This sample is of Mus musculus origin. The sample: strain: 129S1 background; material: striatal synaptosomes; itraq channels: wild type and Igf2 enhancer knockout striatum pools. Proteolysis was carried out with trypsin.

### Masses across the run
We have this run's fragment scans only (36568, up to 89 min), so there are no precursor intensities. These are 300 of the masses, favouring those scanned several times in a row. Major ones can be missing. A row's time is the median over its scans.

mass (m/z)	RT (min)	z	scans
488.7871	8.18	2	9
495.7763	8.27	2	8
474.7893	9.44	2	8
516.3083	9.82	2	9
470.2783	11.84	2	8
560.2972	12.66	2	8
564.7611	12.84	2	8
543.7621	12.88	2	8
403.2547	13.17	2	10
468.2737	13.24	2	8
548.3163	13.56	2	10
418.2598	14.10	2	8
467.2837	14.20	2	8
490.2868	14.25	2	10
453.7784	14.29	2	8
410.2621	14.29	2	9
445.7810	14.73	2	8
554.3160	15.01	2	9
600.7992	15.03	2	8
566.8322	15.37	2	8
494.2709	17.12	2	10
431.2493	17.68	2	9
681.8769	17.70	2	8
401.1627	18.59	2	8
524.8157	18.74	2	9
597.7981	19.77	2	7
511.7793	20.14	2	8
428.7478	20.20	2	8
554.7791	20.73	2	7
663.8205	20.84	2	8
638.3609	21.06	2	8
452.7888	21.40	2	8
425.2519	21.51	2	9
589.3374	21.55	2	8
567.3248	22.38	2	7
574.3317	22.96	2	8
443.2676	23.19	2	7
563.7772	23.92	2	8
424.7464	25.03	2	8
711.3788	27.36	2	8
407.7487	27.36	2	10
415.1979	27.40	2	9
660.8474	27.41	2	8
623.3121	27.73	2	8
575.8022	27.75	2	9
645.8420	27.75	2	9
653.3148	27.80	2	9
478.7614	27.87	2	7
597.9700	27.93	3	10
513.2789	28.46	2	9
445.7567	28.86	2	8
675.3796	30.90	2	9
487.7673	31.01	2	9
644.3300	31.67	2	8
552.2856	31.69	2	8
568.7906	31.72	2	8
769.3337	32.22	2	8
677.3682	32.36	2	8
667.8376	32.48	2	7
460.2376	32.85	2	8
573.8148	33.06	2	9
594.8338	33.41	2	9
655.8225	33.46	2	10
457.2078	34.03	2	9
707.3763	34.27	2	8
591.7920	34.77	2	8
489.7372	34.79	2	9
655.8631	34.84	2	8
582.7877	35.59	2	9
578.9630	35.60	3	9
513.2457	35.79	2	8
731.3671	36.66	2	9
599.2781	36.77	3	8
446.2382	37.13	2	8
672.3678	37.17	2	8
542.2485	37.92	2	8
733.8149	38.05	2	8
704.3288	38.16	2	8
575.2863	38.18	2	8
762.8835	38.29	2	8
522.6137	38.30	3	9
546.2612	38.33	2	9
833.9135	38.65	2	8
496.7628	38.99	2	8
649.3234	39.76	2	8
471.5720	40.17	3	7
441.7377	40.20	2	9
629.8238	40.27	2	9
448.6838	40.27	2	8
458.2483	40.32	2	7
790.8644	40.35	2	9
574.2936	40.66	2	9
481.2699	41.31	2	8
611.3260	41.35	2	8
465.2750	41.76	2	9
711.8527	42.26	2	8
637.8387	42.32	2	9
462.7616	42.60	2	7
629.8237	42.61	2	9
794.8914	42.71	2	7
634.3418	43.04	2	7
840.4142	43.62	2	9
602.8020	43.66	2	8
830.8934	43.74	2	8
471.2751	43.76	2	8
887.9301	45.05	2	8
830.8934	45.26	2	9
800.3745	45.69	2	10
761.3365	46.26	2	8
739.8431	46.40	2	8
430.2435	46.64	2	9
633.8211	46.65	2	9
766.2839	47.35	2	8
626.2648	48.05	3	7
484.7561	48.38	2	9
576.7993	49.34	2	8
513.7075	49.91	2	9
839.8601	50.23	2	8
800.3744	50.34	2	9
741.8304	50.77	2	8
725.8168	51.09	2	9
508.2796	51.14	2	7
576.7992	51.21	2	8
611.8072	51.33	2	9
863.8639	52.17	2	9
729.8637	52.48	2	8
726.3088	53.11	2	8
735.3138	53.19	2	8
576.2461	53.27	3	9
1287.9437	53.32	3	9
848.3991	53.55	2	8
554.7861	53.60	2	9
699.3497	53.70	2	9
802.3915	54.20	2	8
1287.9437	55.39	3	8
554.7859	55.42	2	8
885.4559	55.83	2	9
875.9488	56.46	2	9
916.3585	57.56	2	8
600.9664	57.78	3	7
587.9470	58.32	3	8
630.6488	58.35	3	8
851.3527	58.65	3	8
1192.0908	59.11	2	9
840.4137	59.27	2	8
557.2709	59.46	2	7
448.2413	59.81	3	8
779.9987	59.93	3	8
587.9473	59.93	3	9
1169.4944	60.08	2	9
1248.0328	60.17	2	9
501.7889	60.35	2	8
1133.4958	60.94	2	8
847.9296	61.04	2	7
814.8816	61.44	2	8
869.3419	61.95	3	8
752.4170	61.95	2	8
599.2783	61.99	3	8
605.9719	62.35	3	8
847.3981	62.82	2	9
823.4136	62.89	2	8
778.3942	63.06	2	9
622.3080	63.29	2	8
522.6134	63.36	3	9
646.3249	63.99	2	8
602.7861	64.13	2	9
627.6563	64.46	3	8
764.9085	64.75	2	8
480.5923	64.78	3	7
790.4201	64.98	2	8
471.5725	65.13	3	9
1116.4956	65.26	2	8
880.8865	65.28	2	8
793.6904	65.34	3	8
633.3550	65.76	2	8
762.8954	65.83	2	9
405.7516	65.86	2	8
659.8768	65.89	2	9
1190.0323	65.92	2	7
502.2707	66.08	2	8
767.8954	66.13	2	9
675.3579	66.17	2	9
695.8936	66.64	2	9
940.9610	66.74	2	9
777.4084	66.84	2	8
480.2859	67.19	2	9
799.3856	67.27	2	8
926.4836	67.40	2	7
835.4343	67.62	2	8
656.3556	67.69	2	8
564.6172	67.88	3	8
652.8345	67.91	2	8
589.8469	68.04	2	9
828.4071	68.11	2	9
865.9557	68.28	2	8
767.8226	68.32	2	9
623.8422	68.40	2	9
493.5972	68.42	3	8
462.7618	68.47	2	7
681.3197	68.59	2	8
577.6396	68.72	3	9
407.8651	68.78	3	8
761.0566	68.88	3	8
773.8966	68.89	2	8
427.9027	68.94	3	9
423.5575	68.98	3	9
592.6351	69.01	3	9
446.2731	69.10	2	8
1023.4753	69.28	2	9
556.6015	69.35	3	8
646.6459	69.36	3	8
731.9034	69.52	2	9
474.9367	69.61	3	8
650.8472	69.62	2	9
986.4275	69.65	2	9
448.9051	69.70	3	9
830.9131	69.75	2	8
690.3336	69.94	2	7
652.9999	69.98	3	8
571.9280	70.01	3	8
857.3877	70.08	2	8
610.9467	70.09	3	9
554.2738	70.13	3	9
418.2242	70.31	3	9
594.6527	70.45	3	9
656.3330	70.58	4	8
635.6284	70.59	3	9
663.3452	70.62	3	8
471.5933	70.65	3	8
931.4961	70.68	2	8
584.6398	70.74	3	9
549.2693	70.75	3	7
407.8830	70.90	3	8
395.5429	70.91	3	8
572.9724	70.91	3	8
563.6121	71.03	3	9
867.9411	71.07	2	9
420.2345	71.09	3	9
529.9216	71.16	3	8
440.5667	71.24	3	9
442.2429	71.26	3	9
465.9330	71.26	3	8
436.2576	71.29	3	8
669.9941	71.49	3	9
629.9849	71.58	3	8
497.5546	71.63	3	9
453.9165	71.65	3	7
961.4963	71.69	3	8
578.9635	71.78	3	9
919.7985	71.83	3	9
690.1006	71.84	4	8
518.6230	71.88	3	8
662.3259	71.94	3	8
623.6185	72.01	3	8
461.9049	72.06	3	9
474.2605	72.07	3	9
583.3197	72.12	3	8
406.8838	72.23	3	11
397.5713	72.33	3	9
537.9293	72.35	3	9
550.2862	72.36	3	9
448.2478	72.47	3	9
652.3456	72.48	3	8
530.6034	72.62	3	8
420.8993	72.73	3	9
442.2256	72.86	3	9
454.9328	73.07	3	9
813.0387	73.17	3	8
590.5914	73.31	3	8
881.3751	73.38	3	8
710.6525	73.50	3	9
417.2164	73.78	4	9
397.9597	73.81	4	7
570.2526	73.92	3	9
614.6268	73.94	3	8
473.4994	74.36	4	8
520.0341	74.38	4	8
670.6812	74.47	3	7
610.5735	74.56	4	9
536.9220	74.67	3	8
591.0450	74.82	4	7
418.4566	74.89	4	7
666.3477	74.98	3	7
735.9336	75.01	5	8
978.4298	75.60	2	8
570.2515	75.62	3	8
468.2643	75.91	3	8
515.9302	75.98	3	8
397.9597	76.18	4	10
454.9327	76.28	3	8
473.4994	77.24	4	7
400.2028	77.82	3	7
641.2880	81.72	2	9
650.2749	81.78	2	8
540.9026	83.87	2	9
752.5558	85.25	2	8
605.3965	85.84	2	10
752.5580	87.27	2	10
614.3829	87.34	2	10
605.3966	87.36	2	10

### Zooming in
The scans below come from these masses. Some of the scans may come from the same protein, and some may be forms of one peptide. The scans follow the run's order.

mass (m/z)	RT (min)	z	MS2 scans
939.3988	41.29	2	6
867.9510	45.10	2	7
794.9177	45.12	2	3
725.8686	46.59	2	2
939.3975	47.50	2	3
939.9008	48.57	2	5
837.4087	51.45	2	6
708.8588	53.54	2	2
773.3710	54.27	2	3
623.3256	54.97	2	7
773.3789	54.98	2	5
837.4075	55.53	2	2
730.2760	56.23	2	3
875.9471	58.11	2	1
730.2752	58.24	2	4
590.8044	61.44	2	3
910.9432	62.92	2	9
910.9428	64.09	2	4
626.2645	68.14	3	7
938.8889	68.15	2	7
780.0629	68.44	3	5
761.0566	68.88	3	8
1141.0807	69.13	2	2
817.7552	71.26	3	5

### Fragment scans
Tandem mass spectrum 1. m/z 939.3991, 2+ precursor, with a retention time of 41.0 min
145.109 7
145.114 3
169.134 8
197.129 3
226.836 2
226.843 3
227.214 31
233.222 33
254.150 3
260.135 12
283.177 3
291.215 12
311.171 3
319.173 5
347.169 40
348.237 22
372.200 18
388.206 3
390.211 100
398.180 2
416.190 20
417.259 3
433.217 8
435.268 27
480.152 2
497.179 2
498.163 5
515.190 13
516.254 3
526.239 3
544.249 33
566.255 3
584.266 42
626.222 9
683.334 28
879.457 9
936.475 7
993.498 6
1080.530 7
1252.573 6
Assignment: [+144.1021]-DSC[+47.9847]QGDSGGPVVC[+45.9877]SGK[+144.1021] (prob. 90%)
Marked peaks: 291.215 y1, 348.237 y2, 435.268 y3, 584.266 y4, 683.334 y5, 879.457 y7, 936.475 y8, 993.498 y9, 1080.530 y10, 1252.573 y12, 260.135 b1, 347.169 b2, 498.163 b3, 626.222 b4, 417.259 y3-H2O, 566.255 y4-H2O, 480.152 b3-H2O, 319.173 a2, 169.134 int PV-CO, 197.129 int PV, 254.150 int GPV, 311.171 int GGPV, 145.109 tag ion

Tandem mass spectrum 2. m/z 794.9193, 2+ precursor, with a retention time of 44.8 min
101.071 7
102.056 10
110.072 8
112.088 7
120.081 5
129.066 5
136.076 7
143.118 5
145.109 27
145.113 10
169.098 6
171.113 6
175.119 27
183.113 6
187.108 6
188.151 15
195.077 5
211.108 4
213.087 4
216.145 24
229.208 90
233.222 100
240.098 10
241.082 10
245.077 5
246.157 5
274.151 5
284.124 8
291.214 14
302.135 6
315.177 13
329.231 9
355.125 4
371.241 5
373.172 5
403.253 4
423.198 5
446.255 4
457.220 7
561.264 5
Assignment: [+144.1021]-AIVDSVAVEEQER (prob. 90%)
Marked peaks: 175.119 y1, 561.264 y4, 216.145 b1, 329.231 b2, 188.151 a1, 101.071 imm(Q), 102.056 imm(E), 112.088 imm(R-NH3), 145.109 tag ion

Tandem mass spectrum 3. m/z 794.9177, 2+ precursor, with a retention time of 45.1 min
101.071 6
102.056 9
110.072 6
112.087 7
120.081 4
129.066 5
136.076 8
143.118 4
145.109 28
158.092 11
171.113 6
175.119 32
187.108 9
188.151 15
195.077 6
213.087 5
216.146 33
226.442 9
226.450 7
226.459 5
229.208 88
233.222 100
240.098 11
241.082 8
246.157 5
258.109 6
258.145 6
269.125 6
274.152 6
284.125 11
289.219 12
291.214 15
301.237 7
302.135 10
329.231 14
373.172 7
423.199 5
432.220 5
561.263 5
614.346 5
The same precursor as scan 2 and at about the same time. Shared peaks include that scan's b1, b2, y1 and y4.
Assignment: [+144.1021]-AIVDSVAVEEQER (prob. 90%)
Marked peaks: 175.119 y1, 432.220 y3, 561.263 y4, 216.146 b1, 329.231 b2, 158.092 y1-NH3, 188.151 a1, 301.237 a2, 258.145 int SVA, 284.125 int VDS-H2O, 302.135 int VDS, 373.172 int DSVA, 101.071 imm(Q), 102.056 imm(E), 112.087 imm(R-NH3), 145.109 tag ion

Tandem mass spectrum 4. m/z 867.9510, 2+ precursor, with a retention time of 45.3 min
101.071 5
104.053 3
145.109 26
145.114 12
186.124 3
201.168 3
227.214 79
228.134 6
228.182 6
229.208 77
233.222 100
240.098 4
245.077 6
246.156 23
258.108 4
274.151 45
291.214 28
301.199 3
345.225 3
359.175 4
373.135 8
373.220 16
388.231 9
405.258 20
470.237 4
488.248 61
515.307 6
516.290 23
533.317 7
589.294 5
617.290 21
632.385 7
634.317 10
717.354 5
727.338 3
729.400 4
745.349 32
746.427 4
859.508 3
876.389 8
Assignment: [+144.1021]-EVDEQMLNVQNK[+144.1021] (prob. 99%)
Marked peaks: 291.214 y1, 405.258 y2, 533.317 y3, 632.385 y4, 746.427 y5, 859.508 y6, 274.151 b1, 373.220 b2, 488.248 b3, 617.290 b4, 745.349 b5, 876.389 b6, 388.231 y2-NH3, 515.307 y3-H2O, 516.290 y3-NH3, 729.400 y5-NH3, 470.237 b3-H2O, 727.338 b5-H2O, 246.156 a1, 345.225 a2, 589.294 a4, 717.354 a5, 228.134 int LN, 240.098 int EQ-H2O, 245.077 int DE, 258.108 int EQ, 359.175 int MLN, 373.135 int DEQ, 101.071 imm(Q), 104.053 imm(M), 145.109 tag ion

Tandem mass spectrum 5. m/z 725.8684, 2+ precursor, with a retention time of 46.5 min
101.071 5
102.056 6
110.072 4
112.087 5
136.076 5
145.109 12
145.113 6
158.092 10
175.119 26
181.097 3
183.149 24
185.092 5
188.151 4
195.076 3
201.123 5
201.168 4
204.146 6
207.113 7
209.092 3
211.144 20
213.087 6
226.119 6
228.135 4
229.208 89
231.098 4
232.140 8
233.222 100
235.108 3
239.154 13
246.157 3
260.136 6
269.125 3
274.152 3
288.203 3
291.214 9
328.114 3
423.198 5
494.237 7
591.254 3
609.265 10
Assignment: [+144.1021]-SFDDPIVQTER (prob. 90%)
Marked peaks: 175.119 y1, 232.140 b1, 494.237 b3, 609.265 b4, 158.092 y1-NH3, 591.254 b4-H2O, 204.146 a1, 101.071 imm(Q), 102.056 imm(E), 112.087 imm(R-NH3), 145.109 tag ion

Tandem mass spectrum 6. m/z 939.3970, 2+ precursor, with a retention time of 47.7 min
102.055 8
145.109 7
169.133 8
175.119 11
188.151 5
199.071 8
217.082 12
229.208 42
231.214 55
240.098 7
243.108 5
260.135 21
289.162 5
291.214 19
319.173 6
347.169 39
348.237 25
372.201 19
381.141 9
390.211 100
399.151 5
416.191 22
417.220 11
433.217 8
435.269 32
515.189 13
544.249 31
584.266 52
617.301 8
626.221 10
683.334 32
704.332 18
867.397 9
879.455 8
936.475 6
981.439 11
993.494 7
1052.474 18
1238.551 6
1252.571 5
The same precursor as scan 1, but 7 min later. Shared peaks include that scan's y2, y3, y4, y5, y7, y8, y9 and y12.
Assignment: [+144.1021]-DSC[+47.9847]QGDSGGPVVC[+45.9877]SGK[+144.1021] (prob. 90%)
Marked peaks: 291.214 y1, 348.237 y2, 435.269 y3, 584.266 y4, 683.334 y5, 879.455 y7, 936.475 y8, 993.494 y9, 1252.571 y12, 260.135 b1, 347.169 b2, 626.221 b4, 319.173 a2, 145.109 tag ion

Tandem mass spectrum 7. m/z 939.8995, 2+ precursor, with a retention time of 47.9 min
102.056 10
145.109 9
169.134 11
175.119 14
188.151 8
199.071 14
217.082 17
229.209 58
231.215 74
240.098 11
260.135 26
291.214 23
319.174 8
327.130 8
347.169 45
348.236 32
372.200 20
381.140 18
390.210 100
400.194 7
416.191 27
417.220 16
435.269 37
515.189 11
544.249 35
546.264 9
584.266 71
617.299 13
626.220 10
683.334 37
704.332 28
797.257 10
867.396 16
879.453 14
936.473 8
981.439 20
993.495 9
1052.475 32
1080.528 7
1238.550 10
Assignment: [+144.1021]-DSC[+45.9877]Q[+0.9840]GDSGGPVVC[+45.9877]SGK[+144.1021] as its M+2 isotope (prob. 80%); [+144.1021]-DSC[+45.9877]QGDSGGPVVC[+45.9877]SGK[+144.1021] as its M+3 isotope (prob. 10%)
Deamidation and a 13C precursor both add about 1 Da.
Marked peaks (first sequence): 291.214 y1, 348.236 y2, 435.269 y3, 584.266 y4, 683.334 y5, 879.453 y7, 936.473 y8, 993.495 y9, 1080.528 y10, 260.135 b1, 347.169 b2, 797.257 b6, 319.174 a2, 145.109 tag ion

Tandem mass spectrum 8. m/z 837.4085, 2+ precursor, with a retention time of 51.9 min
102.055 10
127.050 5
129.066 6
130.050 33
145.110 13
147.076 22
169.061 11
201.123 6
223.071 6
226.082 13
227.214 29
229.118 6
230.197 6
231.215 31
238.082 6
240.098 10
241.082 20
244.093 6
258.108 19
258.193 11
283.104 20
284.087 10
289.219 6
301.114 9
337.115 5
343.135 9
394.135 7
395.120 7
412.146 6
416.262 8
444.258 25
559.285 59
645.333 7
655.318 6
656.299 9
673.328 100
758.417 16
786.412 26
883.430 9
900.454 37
Assignment: [+144.1021]-LGEDNINVVEGNEQ (prob. 99%)
Marked peaks: 147.076 y1, 258.193 b1, 444.258 b3, 559.285 b4, 673.328 b5, 786.412 b6, 900.454 b7, 129.066 y1-H2O, 130.050 y1-NH3, 258.108 y2-H2O, 655.318 b5-H2O, 656.299 b5-NH3, 883.430 b7-NH3, 230.197 a1, 416.262 a3, 645.333 a5, 758.417 a6, 201.123 int VE-CO, 226.082 int NE-H2O, 229.118 int VE, 244.093 int NE, 283.104 int EGN-H2O, 301.114 int EGN, 102.055 imm(E), 145.110 tag ion

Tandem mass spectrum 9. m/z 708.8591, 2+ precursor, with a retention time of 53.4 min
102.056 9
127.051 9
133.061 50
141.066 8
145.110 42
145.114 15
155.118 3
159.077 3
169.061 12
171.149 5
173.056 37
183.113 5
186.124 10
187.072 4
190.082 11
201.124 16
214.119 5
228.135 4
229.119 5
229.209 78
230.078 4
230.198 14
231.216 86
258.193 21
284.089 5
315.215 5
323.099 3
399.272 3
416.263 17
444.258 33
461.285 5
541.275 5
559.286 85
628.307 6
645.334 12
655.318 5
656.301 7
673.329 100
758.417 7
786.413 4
Compared with scan 8, the neutral mass is about 257.10 Da lighter. The peaks in common include scan 8's b1, b3, b4, b5 and b6.
Assignment: [+144.1021]-LGEDNINVVEGN (prob. 99%)
Marked peaks: 133.061 y1, 190.082 y2, 258.193 b1, 315.215 b2, 444.258 b3, 559.286 b4, 673.329 b5, 786.413 b6, 173.056 y2-NH3, 541.275 b4-H2O, 655.318 b5-H2O, 656.301 b5-NH3, 230.198 a1, 416.263 a3, 645.334 a5, 758.417 a6, 159.077 int GE-CO, 169.061 int GE-H2O, 186.124 int NV-CO, 187.072 int GE, 201.124 int VE-CO, 214.119 int NV, 228.135 int NI, 229.119 int VE, 230.078 int DN, 102.056 imm(E), 145.110 tag ion

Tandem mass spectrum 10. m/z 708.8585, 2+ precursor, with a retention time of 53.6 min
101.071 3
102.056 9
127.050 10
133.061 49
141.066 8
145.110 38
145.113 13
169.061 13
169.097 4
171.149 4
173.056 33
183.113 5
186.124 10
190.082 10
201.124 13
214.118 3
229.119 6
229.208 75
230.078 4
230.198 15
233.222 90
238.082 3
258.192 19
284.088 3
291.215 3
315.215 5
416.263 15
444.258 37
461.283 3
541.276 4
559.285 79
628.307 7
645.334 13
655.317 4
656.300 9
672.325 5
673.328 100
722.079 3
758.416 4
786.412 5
Same precursor as scan 9 and at about the same time. Recurring here: scan 9's b1, b2, b3, b4, b5, b6, y1 and y2.
Assignment: [+144.1021]-LGEDNINVVEGN (prob. 99%)
Marked peaks: 133.061 y1, 190.082 y2, 258.192 b1, 315.215 b2, 444.258 b3, 559.285 b4, 673.328 b5, 786.412 b6, 173.056 y2-NH3, 541.276 b4-H2O, 655.317 b5-H2O, 656.300 b5-NH3, 230.198 a1, 416.263 a3, 645.334 a5, 758.416 a6, 186.124 int NV-CO, 201.124 int VE-CO, 214.118 int NV, 229.119 int VE, 230.078 int DN, 102.056 imm(E), 145.110 tag ion

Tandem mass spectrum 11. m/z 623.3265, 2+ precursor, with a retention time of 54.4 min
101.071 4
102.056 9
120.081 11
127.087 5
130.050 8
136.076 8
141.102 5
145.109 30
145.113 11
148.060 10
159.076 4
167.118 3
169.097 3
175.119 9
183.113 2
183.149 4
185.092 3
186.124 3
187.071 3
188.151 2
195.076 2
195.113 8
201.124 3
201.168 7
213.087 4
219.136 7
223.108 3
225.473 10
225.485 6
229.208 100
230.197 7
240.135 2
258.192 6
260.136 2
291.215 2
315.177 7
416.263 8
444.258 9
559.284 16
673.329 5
Relative to scan 10, the neutral mass is about 171.06 Da lighter. Shared peaks include scan 10's b1, b3, b4 and b5.
Assignment: [+144.1021]-LGEDNINVVE (prob. 99%)
Marked peaks: 148.060 y1, 258.192 b1, 444.258 b3, 559.284 b4, 673.329 b5, 130.050 y1-H2O, 230.197 a1, 416.263 a3, 102.056 imm(E), 145.109 tag ion

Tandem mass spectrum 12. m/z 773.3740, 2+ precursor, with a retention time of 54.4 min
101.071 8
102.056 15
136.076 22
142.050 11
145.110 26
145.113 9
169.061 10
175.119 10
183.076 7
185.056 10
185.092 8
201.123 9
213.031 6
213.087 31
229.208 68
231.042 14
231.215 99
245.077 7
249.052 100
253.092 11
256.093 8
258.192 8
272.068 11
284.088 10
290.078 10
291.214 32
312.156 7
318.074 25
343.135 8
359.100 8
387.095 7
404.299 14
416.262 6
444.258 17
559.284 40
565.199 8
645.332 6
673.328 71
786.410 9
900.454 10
Relative to scan 8, the neutral mass is about 128.07 Da lighter. Recurring here: that scan's b1, b3, b4, b5, b6 and b7.
Assignment: [+144.1021]-LGEDNINVVEGNE (prob. 99%)
Marked peaks: 258.192 b1, 444.258 b3, 559.284 b4, 673.328 b5, 786.410 b6, 900.454 b7, 245.077 y2-NH3, 416.262 a3, 645.332 a5, 102.056 imm(E), 145.110 tag ion

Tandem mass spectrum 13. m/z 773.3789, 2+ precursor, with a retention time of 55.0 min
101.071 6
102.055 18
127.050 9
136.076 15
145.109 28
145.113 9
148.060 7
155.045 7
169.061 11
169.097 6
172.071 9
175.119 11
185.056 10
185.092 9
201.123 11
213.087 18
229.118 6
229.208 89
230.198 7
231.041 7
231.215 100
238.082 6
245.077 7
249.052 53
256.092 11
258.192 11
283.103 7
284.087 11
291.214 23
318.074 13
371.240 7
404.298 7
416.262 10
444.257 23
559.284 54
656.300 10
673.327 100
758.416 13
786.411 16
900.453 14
Same precursor as scan 12. Shared peaks include scan 12's b1, b3, b4, b5, b6 and b7.
Assignment: [+144.1021]-LGEDNINVVEGNE (prob. 99%)
Marked peaks: 148.060 y1, 258.192 b1, 444.257 b3, 559.284 b4, 673.327 b5, 786.411 b6, 900.453 b7, 245.077 y2-NH3, 656.300 b5-NH3, 230.198 a1, 416.262 a3, 758.416 a6, 102.055 imm(E), 145.109 tag ion

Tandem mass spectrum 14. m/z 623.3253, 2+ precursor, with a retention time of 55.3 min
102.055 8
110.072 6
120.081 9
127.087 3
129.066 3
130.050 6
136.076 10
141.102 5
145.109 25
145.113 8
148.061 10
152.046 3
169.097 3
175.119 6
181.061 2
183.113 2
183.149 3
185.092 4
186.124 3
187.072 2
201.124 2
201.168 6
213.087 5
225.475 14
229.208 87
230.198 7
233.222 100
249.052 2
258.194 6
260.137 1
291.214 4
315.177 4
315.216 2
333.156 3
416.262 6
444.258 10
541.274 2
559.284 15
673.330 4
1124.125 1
Same precursor as scan 11. The peaks in common include scan 11's b1, b3, b4, b5 and y1.
Assignment: [+144.1021]-LGEDNINVVE (prob. 99%)
Marked peaks: 148.061 y1, 258.194 b1, 315.216 b2, 444.258 b3, 559.284 b4, 673.330 b5, 130.050 y1-H2O, 541.274 b4-H2O, 230.198 a1, 416.262 a3, 102.055 imm(E), 145.109 tag ion

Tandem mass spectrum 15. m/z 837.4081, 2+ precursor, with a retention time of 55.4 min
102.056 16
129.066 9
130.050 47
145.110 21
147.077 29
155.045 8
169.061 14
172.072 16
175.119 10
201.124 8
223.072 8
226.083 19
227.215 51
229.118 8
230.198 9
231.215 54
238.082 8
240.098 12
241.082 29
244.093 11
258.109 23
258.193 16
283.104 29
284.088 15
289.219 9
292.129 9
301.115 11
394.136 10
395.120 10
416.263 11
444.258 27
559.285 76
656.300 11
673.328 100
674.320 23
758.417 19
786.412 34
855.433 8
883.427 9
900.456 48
The same precursor as scan 8, but 4 min later. Shared peaks include scan 8's b1, b3, b4, b5, b6, b7 and y1.
Assignment: [+144.1021]-LGEDNINVVEGNEQ (prob. 99%)
Marked peaks: 147.077 y1, 258.193 b1, 444.258 b3, 559.285 b4, 673.328 b5, 786.412 b6, 900.456 b7, 129.066 y1-H2O, 130.050 y1-NH3, 258.109 y2-H2O, 656.300 b5-NH3, 883.427 b7-NH3, 230.198 a1, 416.263 a3, 758.417 a6, 172.072 int GN, 201.124 int VE-CO, 226.083 int NE-H2O, 229.118 int VE, 244.093 int NE, 283.104 int EGN-H2O, 301.115 int EGN, 102.056 imm(E), 145.110 tag ion

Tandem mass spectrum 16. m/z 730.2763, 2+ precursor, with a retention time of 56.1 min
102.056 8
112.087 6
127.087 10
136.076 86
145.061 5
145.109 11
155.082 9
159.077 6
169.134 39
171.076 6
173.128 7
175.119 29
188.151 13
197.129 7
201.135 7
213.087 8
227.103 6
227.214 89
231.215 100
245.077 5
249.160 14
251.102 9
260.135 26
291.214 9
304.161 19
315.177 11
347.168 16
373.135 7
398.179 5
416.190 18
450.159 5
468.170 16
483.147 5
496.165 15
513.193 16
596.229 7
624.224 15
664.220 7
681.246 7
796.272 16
Assignment: [+144.1021]-DSC[+45.9877]QGDSGGPVVC[+45.9877] (prob. 99%)
Marked peaks: 260.135 b1, 347.168 b2, 496.165 b3, 624.224 b4, 681.246 b5, 796.272 b6, 664.220 b5-NH3, 468.170 a3, 596.229 a4, 145.109 tag ion

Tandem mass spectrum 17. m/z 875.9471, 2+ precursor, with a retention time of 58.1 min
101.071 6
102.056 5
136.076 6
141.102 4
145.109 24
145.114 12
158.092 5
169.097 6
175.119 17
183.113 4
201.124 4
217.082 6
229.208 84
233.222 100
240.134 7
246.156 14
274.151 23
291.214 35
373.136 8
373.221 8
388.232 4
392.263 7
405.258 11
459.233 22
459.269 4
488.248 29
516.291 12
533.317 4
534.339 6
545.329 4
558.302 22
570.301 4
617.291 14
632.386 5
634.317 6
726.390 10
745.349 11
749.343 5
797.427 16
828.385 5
Relative to scan 4, this peptide measures about 15.99 Da heavier. Shared peaks include scan 4's b2, b3, b4, b5, y1, y2, y3 and y4.
Assignment: [+144.1021]-EVDEQM[+15.9949]LNVQNK[+144.1021] (prob. 99%)
Marked peaks: 291.214 y1, 405.258 y2, 533.317 y3, 632.386 y4, 274.151 b1, 373.221 b2, 488.248 b3, 617.291 b4, 745.349 b5, 388.232 y2-NH3, 516.291 y3-NH3, 828.385 b6-CH4SO, 246.156 a1, 373.136 int DEQ, 101.071 imm(Q), 102.056 imm(E), 145.109 tag ion

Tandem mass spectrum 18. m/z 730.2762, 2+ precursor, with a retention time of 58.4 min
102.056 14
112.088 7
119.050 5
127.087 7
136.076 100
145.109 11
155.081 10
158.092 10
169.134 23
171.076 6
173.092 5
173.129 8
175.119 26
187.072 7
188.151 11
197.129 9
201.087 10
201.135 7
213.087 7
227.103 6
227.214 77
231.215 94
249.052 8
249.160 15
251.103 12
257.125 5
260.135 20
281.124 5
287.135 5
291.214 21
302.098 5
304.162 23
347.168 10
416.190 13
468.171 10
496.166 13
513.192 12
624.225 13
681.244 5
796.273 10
Same precursor as scan 16, but 2 min later. Recurring here: that scan's b1, b2, b3, b4, b5 and b6.
Assignment: [+144.1021]-DSC[+45.9877]QGDSGGPVVC[+45.9877] (prob. 80%); something unlisted (prob. 20%)
Marked peaks: 260.135 b1, 347.168 b2, 496.166 b3, 624.225 b4, 681.244 b5, 796.273 b6, 468.171 a3, 145.109 tag ion

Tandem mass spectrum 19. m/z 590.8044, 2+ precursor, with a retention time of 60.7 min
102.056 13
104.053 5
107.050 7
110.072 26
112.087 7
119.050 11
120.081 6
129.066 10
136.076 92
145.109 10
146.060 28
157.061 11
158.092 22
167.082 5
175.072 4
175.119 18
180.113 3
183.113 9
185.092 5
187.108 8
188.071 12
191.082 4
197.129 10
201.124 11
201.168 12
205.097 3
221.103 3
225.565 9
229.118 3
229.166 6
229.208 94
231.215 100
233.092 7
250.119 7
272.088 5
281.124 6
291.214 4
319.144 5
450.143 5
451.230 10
Assignment: no reliable match

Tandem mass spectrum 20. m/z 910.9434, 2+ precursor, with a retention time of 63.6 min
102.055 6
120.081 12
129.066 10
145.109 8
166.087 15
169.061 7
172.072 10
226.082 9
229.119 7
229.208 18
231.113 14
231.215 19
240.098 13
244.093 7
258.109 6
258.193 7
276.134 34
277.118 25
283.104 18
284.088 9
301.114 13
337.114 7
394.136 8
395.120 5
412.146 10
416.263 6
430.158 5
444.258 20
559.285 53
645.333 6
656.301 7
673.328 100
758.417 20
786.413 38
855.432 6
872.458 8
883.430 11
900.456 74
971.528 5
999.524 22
Compared with scan 8, this peptide measures about 147.07 Da heavier. Shared peaks include that scan's b1, b3, b4, b5, b6 and b7.
Assignment: [+144.1021]-LGEDNINVVEGNEQF (prob. 99%)
Marked peaks: 166.087 y1, 258.193 b1, 444.258 b3, 559.285 b4, 673.328 b5, 786.413 b6, 900.456 b7, 999.524 b8, 276.134 y2-H2O, 277.118 y2-NH3, 656.301 b5-NH3, 883.430 b7-NH3, 416.263 a3, 645.333 a5, 758.417 a6, 872.458 a7, 971.528 a8, 172.072 int GN, 226.082 int NE-H2O, 229.119 int VE, 240.098 int EQ-H2O, 244.093 int NE, 258.109 int EQ, 283.104 int EGN-H2O, 301.114 int EGN, 430.158 int EGNE, 102.055 imm(E), 120.081 imm(F), 145.109 tag ion

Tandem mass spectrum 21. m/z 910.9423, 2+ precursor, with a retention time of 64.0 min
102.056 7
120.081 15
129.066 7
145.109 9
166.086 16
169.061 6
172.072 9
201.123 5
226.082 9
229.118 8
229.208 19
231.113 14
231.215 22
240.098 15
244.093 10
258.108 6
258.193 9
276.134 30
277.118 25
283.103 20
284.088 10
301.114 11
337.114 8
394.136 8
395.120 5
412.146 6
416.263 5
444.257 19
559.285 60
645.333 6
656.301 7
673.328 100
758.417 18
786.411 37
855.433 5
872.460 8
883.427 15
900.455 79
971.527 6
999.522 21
The same precursor as scan 20 and at about the same time. The peaks in common include that scan's b1, b3, b4, b5, b6, b7, b8 and y1.
Assignment: [+144.1021]-LGEDNINVVEGNEQF (prob. 99%)
Marked peaks: 166.086 y1, 258.193 b1, 444.257 b3, 559.285 b4, 673.328 b5, 786.411 b6, 900.455 b7, 999.522 b8, 276.134 y2-H2O, 277.118 y2-NH3, 656.301 b5-NH3, 883.427 b7-NH3, 416.263 a3, 645.333 a5, 758.417 a6, 872.460 a7, 971.527 a8, 172.072 int GN, 201.123 int VE-CO, 226.082 int NE-H2O, 229.118 int VE, 240.098 int EQ-H2O, 244.093 int NE, 258.108 int EQ, 283.103 int EGN-H2O, 301.114 int EGN, 102.056 imm(E), 120.081 imm(F), 145.109 tag ion

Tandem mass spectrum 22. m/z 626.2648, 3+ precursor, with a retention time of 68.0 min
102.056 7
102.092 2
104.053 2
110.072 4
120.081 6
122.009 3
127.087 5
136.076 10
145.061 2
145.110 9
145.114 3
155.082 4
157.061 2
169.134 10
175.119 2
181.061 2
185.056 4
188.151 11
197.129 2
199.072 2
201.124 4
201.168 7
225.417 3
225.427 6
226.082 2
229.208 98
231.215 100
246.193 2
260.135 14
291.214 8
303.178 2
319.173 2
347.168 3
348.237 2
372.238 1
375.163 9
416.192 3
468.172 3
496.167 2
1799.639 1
Assignment: [+144.1021]-DSC[+45.9877]Q[+0.9840]GDSGGPVVC[+45.9877]SGK[+144.1021] (prob. 30%); [+144.1021]-DSC[+45.9877]QGDSGGPVVC[+45.9877]SGK[+144.1021] as its M+1 isotope (prob. 10%); something unlisted (prob. 60%)
Deamidation and a 13C precursor both add about 1 Da.
Marked peaks (first sequence): 291.214 y1, 348.237 y2, 260.135 b1, 347.168 b2, 496.167 b3, 319.173 a2, 468.172 a3, 145.110 tag ion

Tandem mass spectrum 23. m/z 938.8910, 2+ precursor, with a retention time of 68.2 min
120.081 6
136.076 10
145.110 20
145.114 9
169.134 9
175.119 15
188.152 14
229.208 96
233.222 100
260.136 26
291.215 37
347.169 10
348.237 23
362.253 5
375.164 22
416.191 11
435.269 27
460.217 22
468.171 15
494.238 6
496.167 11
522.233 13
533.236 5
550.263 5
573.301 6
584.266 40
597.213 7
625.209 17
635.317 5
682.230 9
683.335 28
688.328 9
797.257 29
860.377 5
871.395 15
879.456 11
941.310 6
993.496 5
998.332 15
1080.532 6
Relative to scan 6, this peptide measures about 1.01 Da lighter. The peaks in common include that scan's b2, y1, y2, y3, y4, y5, y7 and y9. Shifted by that mass: that scan's b4 to 625.209.
Assignment: [+144.1021]-DSC[+45.9877]Q[+0.9840]GDSGGPVVC[+45.9877]SGK[+144.1021] (prob. 99%)
Marked peaks: 291.215 y1, 348.237 y2, 435.269 y3, 584.266 y4, 683.335 y5, 879.456 y7, 993.496 y9, 1080.532 y10, 260.136 b1, 347.169 b2, 496.167 b3, 625.209 b4, 682.230 b5, 797.257 b6, 941.310 b8, 998.332 b9, 468.171 a3, 597.213 a4, 145.110 tag ion

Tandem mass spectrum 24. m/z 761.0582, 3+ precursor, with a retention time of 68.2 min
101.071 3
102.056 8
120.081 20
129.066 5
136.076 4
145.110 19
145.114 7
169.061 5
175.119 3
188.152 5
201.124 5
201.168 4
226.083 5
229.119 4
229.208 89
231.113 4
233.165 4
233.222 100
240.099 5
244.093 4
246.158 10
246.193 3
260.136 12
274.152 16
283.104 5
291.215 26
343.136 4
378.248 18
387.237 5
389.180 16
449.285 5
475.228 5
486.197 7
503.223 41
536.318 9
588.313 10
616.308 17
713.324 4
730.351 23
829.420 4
Assignment: [+144.1021]-EDNINVVEGNEQFISASK[+144.1021] (prob. 99%)
Marked peaks: 291.215 y1, 378.248 y2, 449.285 y3, 536.318 y4, 274.152 b1, 389.180 b2, 503.223 b3, 616.308 b4, 730.351 b5, 829.420 b6, 486.197 b3-NH3, 713.324 b5-NH3, 246.158 a1, 475.228 a3, 588.313 a4, 201.124 int IS, 226.083 int NE-H2O, 229.119 int VE, 244.093 int NE, 101.071 imm(Q), 102.056 imm(E), 120.081 imm(F), 145.110 tag ion

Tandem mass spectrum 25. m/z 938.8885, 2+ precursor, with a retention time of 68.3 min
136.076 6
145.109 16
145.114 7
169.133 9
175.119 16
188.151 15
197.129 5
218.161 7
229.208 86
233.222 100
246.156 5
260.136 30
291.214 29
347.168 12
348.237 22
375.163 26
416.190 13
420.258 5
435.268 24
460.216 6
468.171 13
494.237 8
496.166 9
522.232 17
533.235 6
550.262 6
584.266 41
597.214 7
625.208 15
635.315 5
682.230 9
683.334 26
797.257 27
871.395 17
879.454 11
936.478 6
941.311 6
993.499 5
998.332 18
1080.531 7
Same precursor as scan 23 and at about the same time. Recurring here: that scan's y1, y2, y3, y4, y5, y7, y9 and y10.
Assignment: [+144.1021]-DSC[+45.9877]Q[+0.9840]GDSGGPVVC[+45.9877]SGK[+144.1021] (prob. 99%)
Marked peaks: 291.214 y1, 348.237 y2, 435.268 y3, 584.266 y4, 683.334 y5, 879.454 y7, 936.478 y8, 993.499 y9, 1080.531 y10, 260.136 b1, 347.168 b2, 496.166 b3, 625.208 b4, 682.230 b5, 797.257 b6, 941.311 b8, 998.332 b9, 468.171 a3, 597.214 a4, 169.133 int PV-CO, 197.129 int PV, 145.109 tag ion

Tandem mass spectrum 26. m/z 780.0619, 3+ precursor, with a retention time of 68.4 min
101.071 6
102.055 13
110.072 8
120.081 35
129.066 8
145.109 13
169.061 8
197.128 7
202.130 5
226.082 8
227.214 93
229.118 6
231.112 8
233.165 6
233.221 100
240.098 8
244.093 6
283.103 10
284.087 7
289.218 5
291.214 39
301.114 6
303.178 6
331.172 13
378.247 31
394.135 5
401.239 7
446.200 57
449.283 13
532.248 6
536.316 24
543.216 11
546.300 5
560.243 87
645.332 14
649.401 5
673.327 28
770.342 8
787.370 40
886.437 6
Against scan 24, the neutral mass is about 57.01 Da heavier. The peaks in common include scan 24's y1, y2, y3 and y4. Shifted by that mass: scan 24's b2 to 446.200 (b3 here), b3 to 560.243 (b4 here), b4 to 673.327 (b5 here), b5 to 787.370 (b6 here), b6 to 886.437 (b7 here).
Assignment: [+144.1021]-GEDNINVVEGNEQFISASK[+144.1021] (prob. 99%)
Marked peaks: 291.214 y1, 378.247 y2, 449.283 y3, 536.316 y4, 649.401 y5, 202.130 b1, 331.172 b2, 446.200 b3, 560.243 b4, 673.327 b5, 787.370 b6, 886.437 b7, 543.216 b4-NH3, 770.342 b6-NH3, 303.178 a2, 532.248 a4, 645.332 a5, 226.082 int NE-H2O, 229.118 int VE, 244.093 int NE, 283.103 int EGN-H2O, 301.114 int EGN, 101.071 imm(Q), 102.055 imm(E), 120.081 imm(F), 145.109 tag ion

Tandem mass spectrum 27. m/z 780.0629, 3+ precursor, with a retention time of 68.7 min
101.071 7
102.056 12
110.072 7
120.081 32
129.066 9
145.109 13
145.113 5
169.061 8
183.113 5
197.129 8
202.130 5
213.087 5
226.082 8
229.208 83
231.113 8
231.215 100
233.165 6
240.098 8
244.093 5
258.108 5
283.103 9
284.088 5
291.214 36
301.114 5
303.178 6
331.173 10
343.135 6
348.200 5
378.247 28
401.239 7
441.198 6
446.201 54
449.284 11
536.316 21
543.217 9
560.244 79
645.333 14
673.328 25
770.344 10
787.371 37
The same precursor as scan 26 and at about the same time. Recurring here: that scan's b3, b4, b5, b6, y1, y2, y3 and y4.
Assignment: [+144.1021]-GEDNINVVEGNEQFISASK[+144.1021] (prob. 99%)
Marked peaks: 291.214 y1, 378.247 y2, 449.284 y3, 536.316 y4, 202.130 b1, 331.173 b2, 446.201 b3, 560.244 b4, 673.328 b5, 787.371 b6, 543.217 b4-NH3, 770.344 b6-NH3, 303.178 a2, 645.333 a5, 226.082 int NE-H2O, 240.098 int EQ-H2O, 244.093 int NE, 258.108 int EQ, 283.103 int EGN-H2O, 301.114 int EGN, 101.071 imm(Q), 102.056 imm(E), 120.081 imm(F), 145.109 tag ion

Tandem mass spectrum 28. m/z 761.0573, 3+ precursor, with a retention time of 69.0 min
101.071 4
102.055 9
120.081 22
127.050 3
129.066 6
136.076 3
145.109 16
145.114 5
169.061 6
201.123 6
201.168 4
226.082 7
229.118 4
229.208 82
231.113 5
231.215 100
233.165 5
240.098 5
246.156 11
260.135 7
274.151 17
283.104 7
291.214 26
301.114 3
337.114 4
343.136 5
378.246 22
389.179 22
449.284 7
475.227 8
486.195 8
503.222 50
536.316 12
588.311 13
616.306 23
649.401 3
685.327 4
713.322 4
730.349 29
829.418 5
Same precursor as scan 24. Shared peaks include that scan's b3, b4, b5, b6, y1, y2, y3 and y4.
Assignment: [+144.1021]-EDNINVVEGNEQFISASK[+144.1021] (prob. 99%)
Marked peaks: 291.214 y1, 378.246 y2, 449.284 y3, 536.316 y4, 649.401 y5, 274.151 b1, 389.179 b2, 503.222 b3, 616.306 b4, 730.349 b5, 829.418 b6, 486.195 b3-NH3, 713.322 b5-NH3, 246.156 a1, 475.227 a3, 588.311 a4, 201.123 int IS, 229.118 int VE, 283.104 int EGN-H2O, 301.114 int EGN, 101.071 imm(Q), 102.055 imm(E), 120.081 imm(F), 145.109 tag ion

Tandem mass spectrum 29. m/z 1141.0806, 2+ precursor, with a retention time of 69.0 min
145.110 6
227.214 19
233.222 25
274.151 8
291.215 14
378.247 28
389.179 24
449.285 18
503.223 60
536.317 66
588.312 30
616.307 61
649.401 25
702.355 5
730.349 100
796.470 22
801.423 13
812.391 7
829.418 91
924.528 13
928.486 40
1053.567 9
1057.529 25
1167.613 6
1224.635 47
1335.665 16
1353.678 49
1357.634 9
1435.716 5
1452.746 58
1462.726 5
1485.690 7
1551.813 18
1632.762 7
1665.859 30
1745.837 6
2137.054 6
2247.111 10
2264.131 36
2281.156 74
The same neutral mass as scan 28, in a different charge state and at about the same time. Shared peaks include scan 28's b4, b5, b6, y1, y2, y3, y4 and y5.
Assignment: [+144.1021]-EDNINVVEGNEQFISASK[+144.1021] (prob. 99%)
Marked peaks: 291.215 y1, 378.247 y2, 449.285 y3, 536.317 y4, 649.401 y5, 796.470 y6, 924.528 y7, 1053.567 y8, 1167.613 y9, 1224.635 y10, 1353.678 y11, 1452.746 y12, 1551.813 y13, 1665.859 y14, 274.151 b1, 389.179 b2, 503.223 b3, 616.307 b4, 730.349 b5, 829.418 b6, 928.486 b7, 1057.529 b8, 1357.634 b11, 1485.690 b12, 1632.762 b13, 1745.837 b14, 1335.665 y11-H2O, 1435.716 y12-NH3, 812.391 b6-NH3, 588.312 a4, 702.355 a5, 801.423 a6, 2281.156 precursor, 145.110 tag ion

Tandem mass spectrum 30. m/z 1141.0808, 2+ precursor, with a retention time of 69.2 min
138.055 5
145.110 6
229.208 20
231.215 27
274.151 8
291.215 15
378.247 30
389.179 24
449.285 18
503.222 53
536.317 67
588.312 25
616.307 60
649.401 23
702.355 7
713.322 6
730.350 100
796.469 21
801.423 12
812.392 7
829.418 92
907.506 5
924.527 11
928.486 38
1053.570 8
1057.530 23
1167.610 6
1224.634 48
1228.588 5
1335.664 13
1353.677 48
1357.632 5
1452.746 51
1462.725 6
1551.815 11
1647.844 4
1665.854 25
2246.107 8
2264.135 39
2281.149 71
Same precursor as scan 29 and at about the same time. Shared peaks include scan 29's y7, y8, y9, y10, y11, y12, y13 and y14.
Assignment: [+144.1021]-EDNINVVEGNEQFISASK[+144.1021] (prob. 99%)
Marked peaks: 291.215 y1, 378.247 y2, 449.285 y3, 536.317 y4, 649.401 y5, 796.469 y6, 924.527 y7, 1053.570 y8, 1167.610 y9, 1224.634 y10, 1353.677 y11, 1452.746 y12, 1551.815 y13, 1665.854 y14, 274.151 b1, 389.179 b2, 503.222 b3, 616.307 b4, 730.350 b5, 829.418 b6, 928.486 b7, 1057.530 b8, 1228.588 b10, 1357.632 b11, 907.506 y7-NH3, 1335.664 y11-H2O, 1647.844 y14-H2O, 713.322 b5-NH3, 812.392 b6-NH3, 588.312 a4, 702.355 a5, 801.423 a6, 2281.149 precursor, 145.110 tag ion

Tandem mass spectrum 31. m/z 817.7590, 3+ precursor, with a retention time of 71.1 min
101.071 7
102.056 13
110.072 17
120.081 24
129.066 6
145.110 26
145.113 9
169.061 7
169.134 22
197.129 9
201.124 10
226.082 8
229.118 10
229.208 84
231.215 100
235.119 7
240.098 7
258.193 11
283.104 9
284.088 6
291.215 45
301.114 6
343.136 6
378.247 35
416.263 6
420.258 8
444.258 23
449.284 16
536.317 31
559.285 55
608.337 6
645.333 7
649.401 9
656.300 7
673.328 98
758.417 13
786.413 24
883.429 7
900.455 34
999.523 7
Compared with scan 27, the neutral mass is about 113.09 Da heavier. The peaks in common include that scan's y1, y2, y3 and y4. Moved by the same mass: that scan's b2 to 444.258 (b3 here), b3 to 559.285 (b4 here), b4 to 673.328 (b5 here), b5 to 786.413 (b6 here), b6 to 900.455 (b7 here).
Assignment: [+144.1021]-LGEDNINVVEGNEQFISASK[+144.1021] (prob. 99%)
Marked peaks: 291.215 y1, 378.247 y2, 449.284 y3, 536.317 y4, 649.401 y5, 258.193 b1, 444.258 b3, 559.285 b4, 673.328 b5, 786.413 b6, 900.455 b7, 999.523 b8, 656.300 b5-NH3, 883.429 b7-NH3, 416.263 a3, 645.333 a5, 758.417 a6, 201.124 int IS, 229.118 int VE, 283.104 int EGN-H2O, 301.114 int EGN, 101.071 imm(Q), 102.056 imm(E), 120.081 imm(F), 145.110 tag ion

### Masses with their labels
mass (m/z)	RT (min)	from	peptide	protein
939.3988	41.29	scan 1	[+144.1021]-DSC[+47.9847]QGDSGGPVVC[+45.9877]SGK[+144.1021]	PRSS1 of Bos taurus, a contaminant
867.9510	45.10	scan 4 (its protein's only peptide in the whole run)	[+144.1021]-EVDEQMLNVQNK[+144.1021]	Tubb4b (or a close relative) (rests on one peptide)
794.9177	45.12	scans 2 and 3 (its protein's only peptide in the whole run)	[+144.1021]-AIVDSVAVEEQER	Efr3b (rests on one peptide)
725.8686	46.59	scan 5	[+144.1021]-SFDDPIVQTER	Hspa4l
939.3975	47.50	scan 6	[+144.1021]-DSC[+47.9847]QGDSGGPVVC[+45.9877]SGK[+144.1021]	PRSS1 of Bos taurus, a contaminant
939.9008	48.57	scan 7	[+144.1021]-DSC[+45.9877]Q[+0.9840]GDSGGPVVC[+45.9877]SGK[+144.1021] as its M+2 isotope (uncertain)	PRSS1 of Bos taurus, a contaminant
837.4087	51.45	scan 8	[+144.1021]-LGEDNINVVEGNEQ	PRSS1 of Bos taurus, a contaminant
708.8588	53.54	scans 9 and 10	[+144.1021]-LGEDNINVVEGN	PRSS1 of Bos taurus, a contaminant
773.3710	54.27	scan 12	[+144.1021]-LGEDNINVVEGNE	PRSS1 of Bos taurus, a contaminant
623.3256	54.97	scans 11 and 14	[+144.1021]-LGEDNINVVE	PRSS1 of Bos taurus, a contaminant
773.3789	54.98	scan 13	[+144.1021]-LGEDNINVVEGNE	PRSS1 of Bos taurus, a contaminant
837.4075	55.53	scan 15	[+144.1021]-LGEDNINVVEGNEQ	PRSS1 of Bos taurus, a contaminant
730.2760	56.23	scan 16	[+144.1021]-DSC[+45.9877]QGDSGGPVVC[+45.9877]	PRSS1 of Bos taurus (or a close relative), a contaminant
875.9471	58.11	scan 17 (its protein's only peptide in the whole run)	[+144.1021]-EVDEQM[+15.9949]LNVQNK[+144.1021]	Tubb4b (or a close relative) (rests on one peptide)
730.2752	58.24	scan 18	[+144.1021]-DSC[+45.9877]QGDSGGPVVC[+45.9877] (uncertain)	PRSS1 of Bos taurus (or a close relative), a contaminant, if the peptide is right
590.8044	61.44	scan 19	unlabelled	-
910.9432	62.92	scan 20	[+144.1021]-LGEDNINVVEGNEQF	PRSS1 of Bos taurus, a contaminant
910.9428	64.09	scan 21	[+144.1021]-LGEDNINVVEGNEQF	PRSS1 of Bos taurus, a contaminant
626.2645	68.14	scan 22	[+144.1021]-DSC[+45.9877]Q[+0.9840]GDSGGPVVC[+45.9877]SGK[+144.1021] (only a guess)	PRSS1 of Bos taurus, a contaminant, if the peptide is right
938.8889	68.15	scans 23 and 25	[+144.1021]-DSC[+45.9877]Q[+0.9840]GDSGGPVVC[+45.9877]SGK[+144.1021]	PRSS1 of Bos taurus, a contaminant
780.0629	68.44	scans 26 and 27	[+144.1021]-GEDNINVVEGNEQFISASK[+144.1021]	PRSS1 of Bos taurus, a contaminant
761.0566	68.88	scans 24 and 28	[+144.1021]-EDNINVVEGNEQFISASK[+144.1021]	PRSS1 of Bos taurus, a contaminant
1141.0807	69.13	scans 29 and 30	[+144.1021]-EDNINVVEGNEQFISASK[+144.1021]	PRSS1 of Bos taurus, a contaminant
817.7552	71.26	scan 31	[+144.1021]-LGEDNINVVEGNEQFISASK[+144.1021]	PRSS1 of Bos taurus, a contaminant

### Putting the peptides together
- Scans 1, 6, 7, 8, 9, 10, 11, 12, 13, 14, 15, 16, 20, 21, 23, 24, 25, 26, 27, 28, 29, 30 and 31: 10 peptides of Serine protease 1 (PRSS1, P00760, Bos taurus), a common contaminant. These scans cover residues 73-92 and 194-209 of its 246 residues. 1 of the peptides could also come from a close relative. Scans 18 and 22 may belong here too.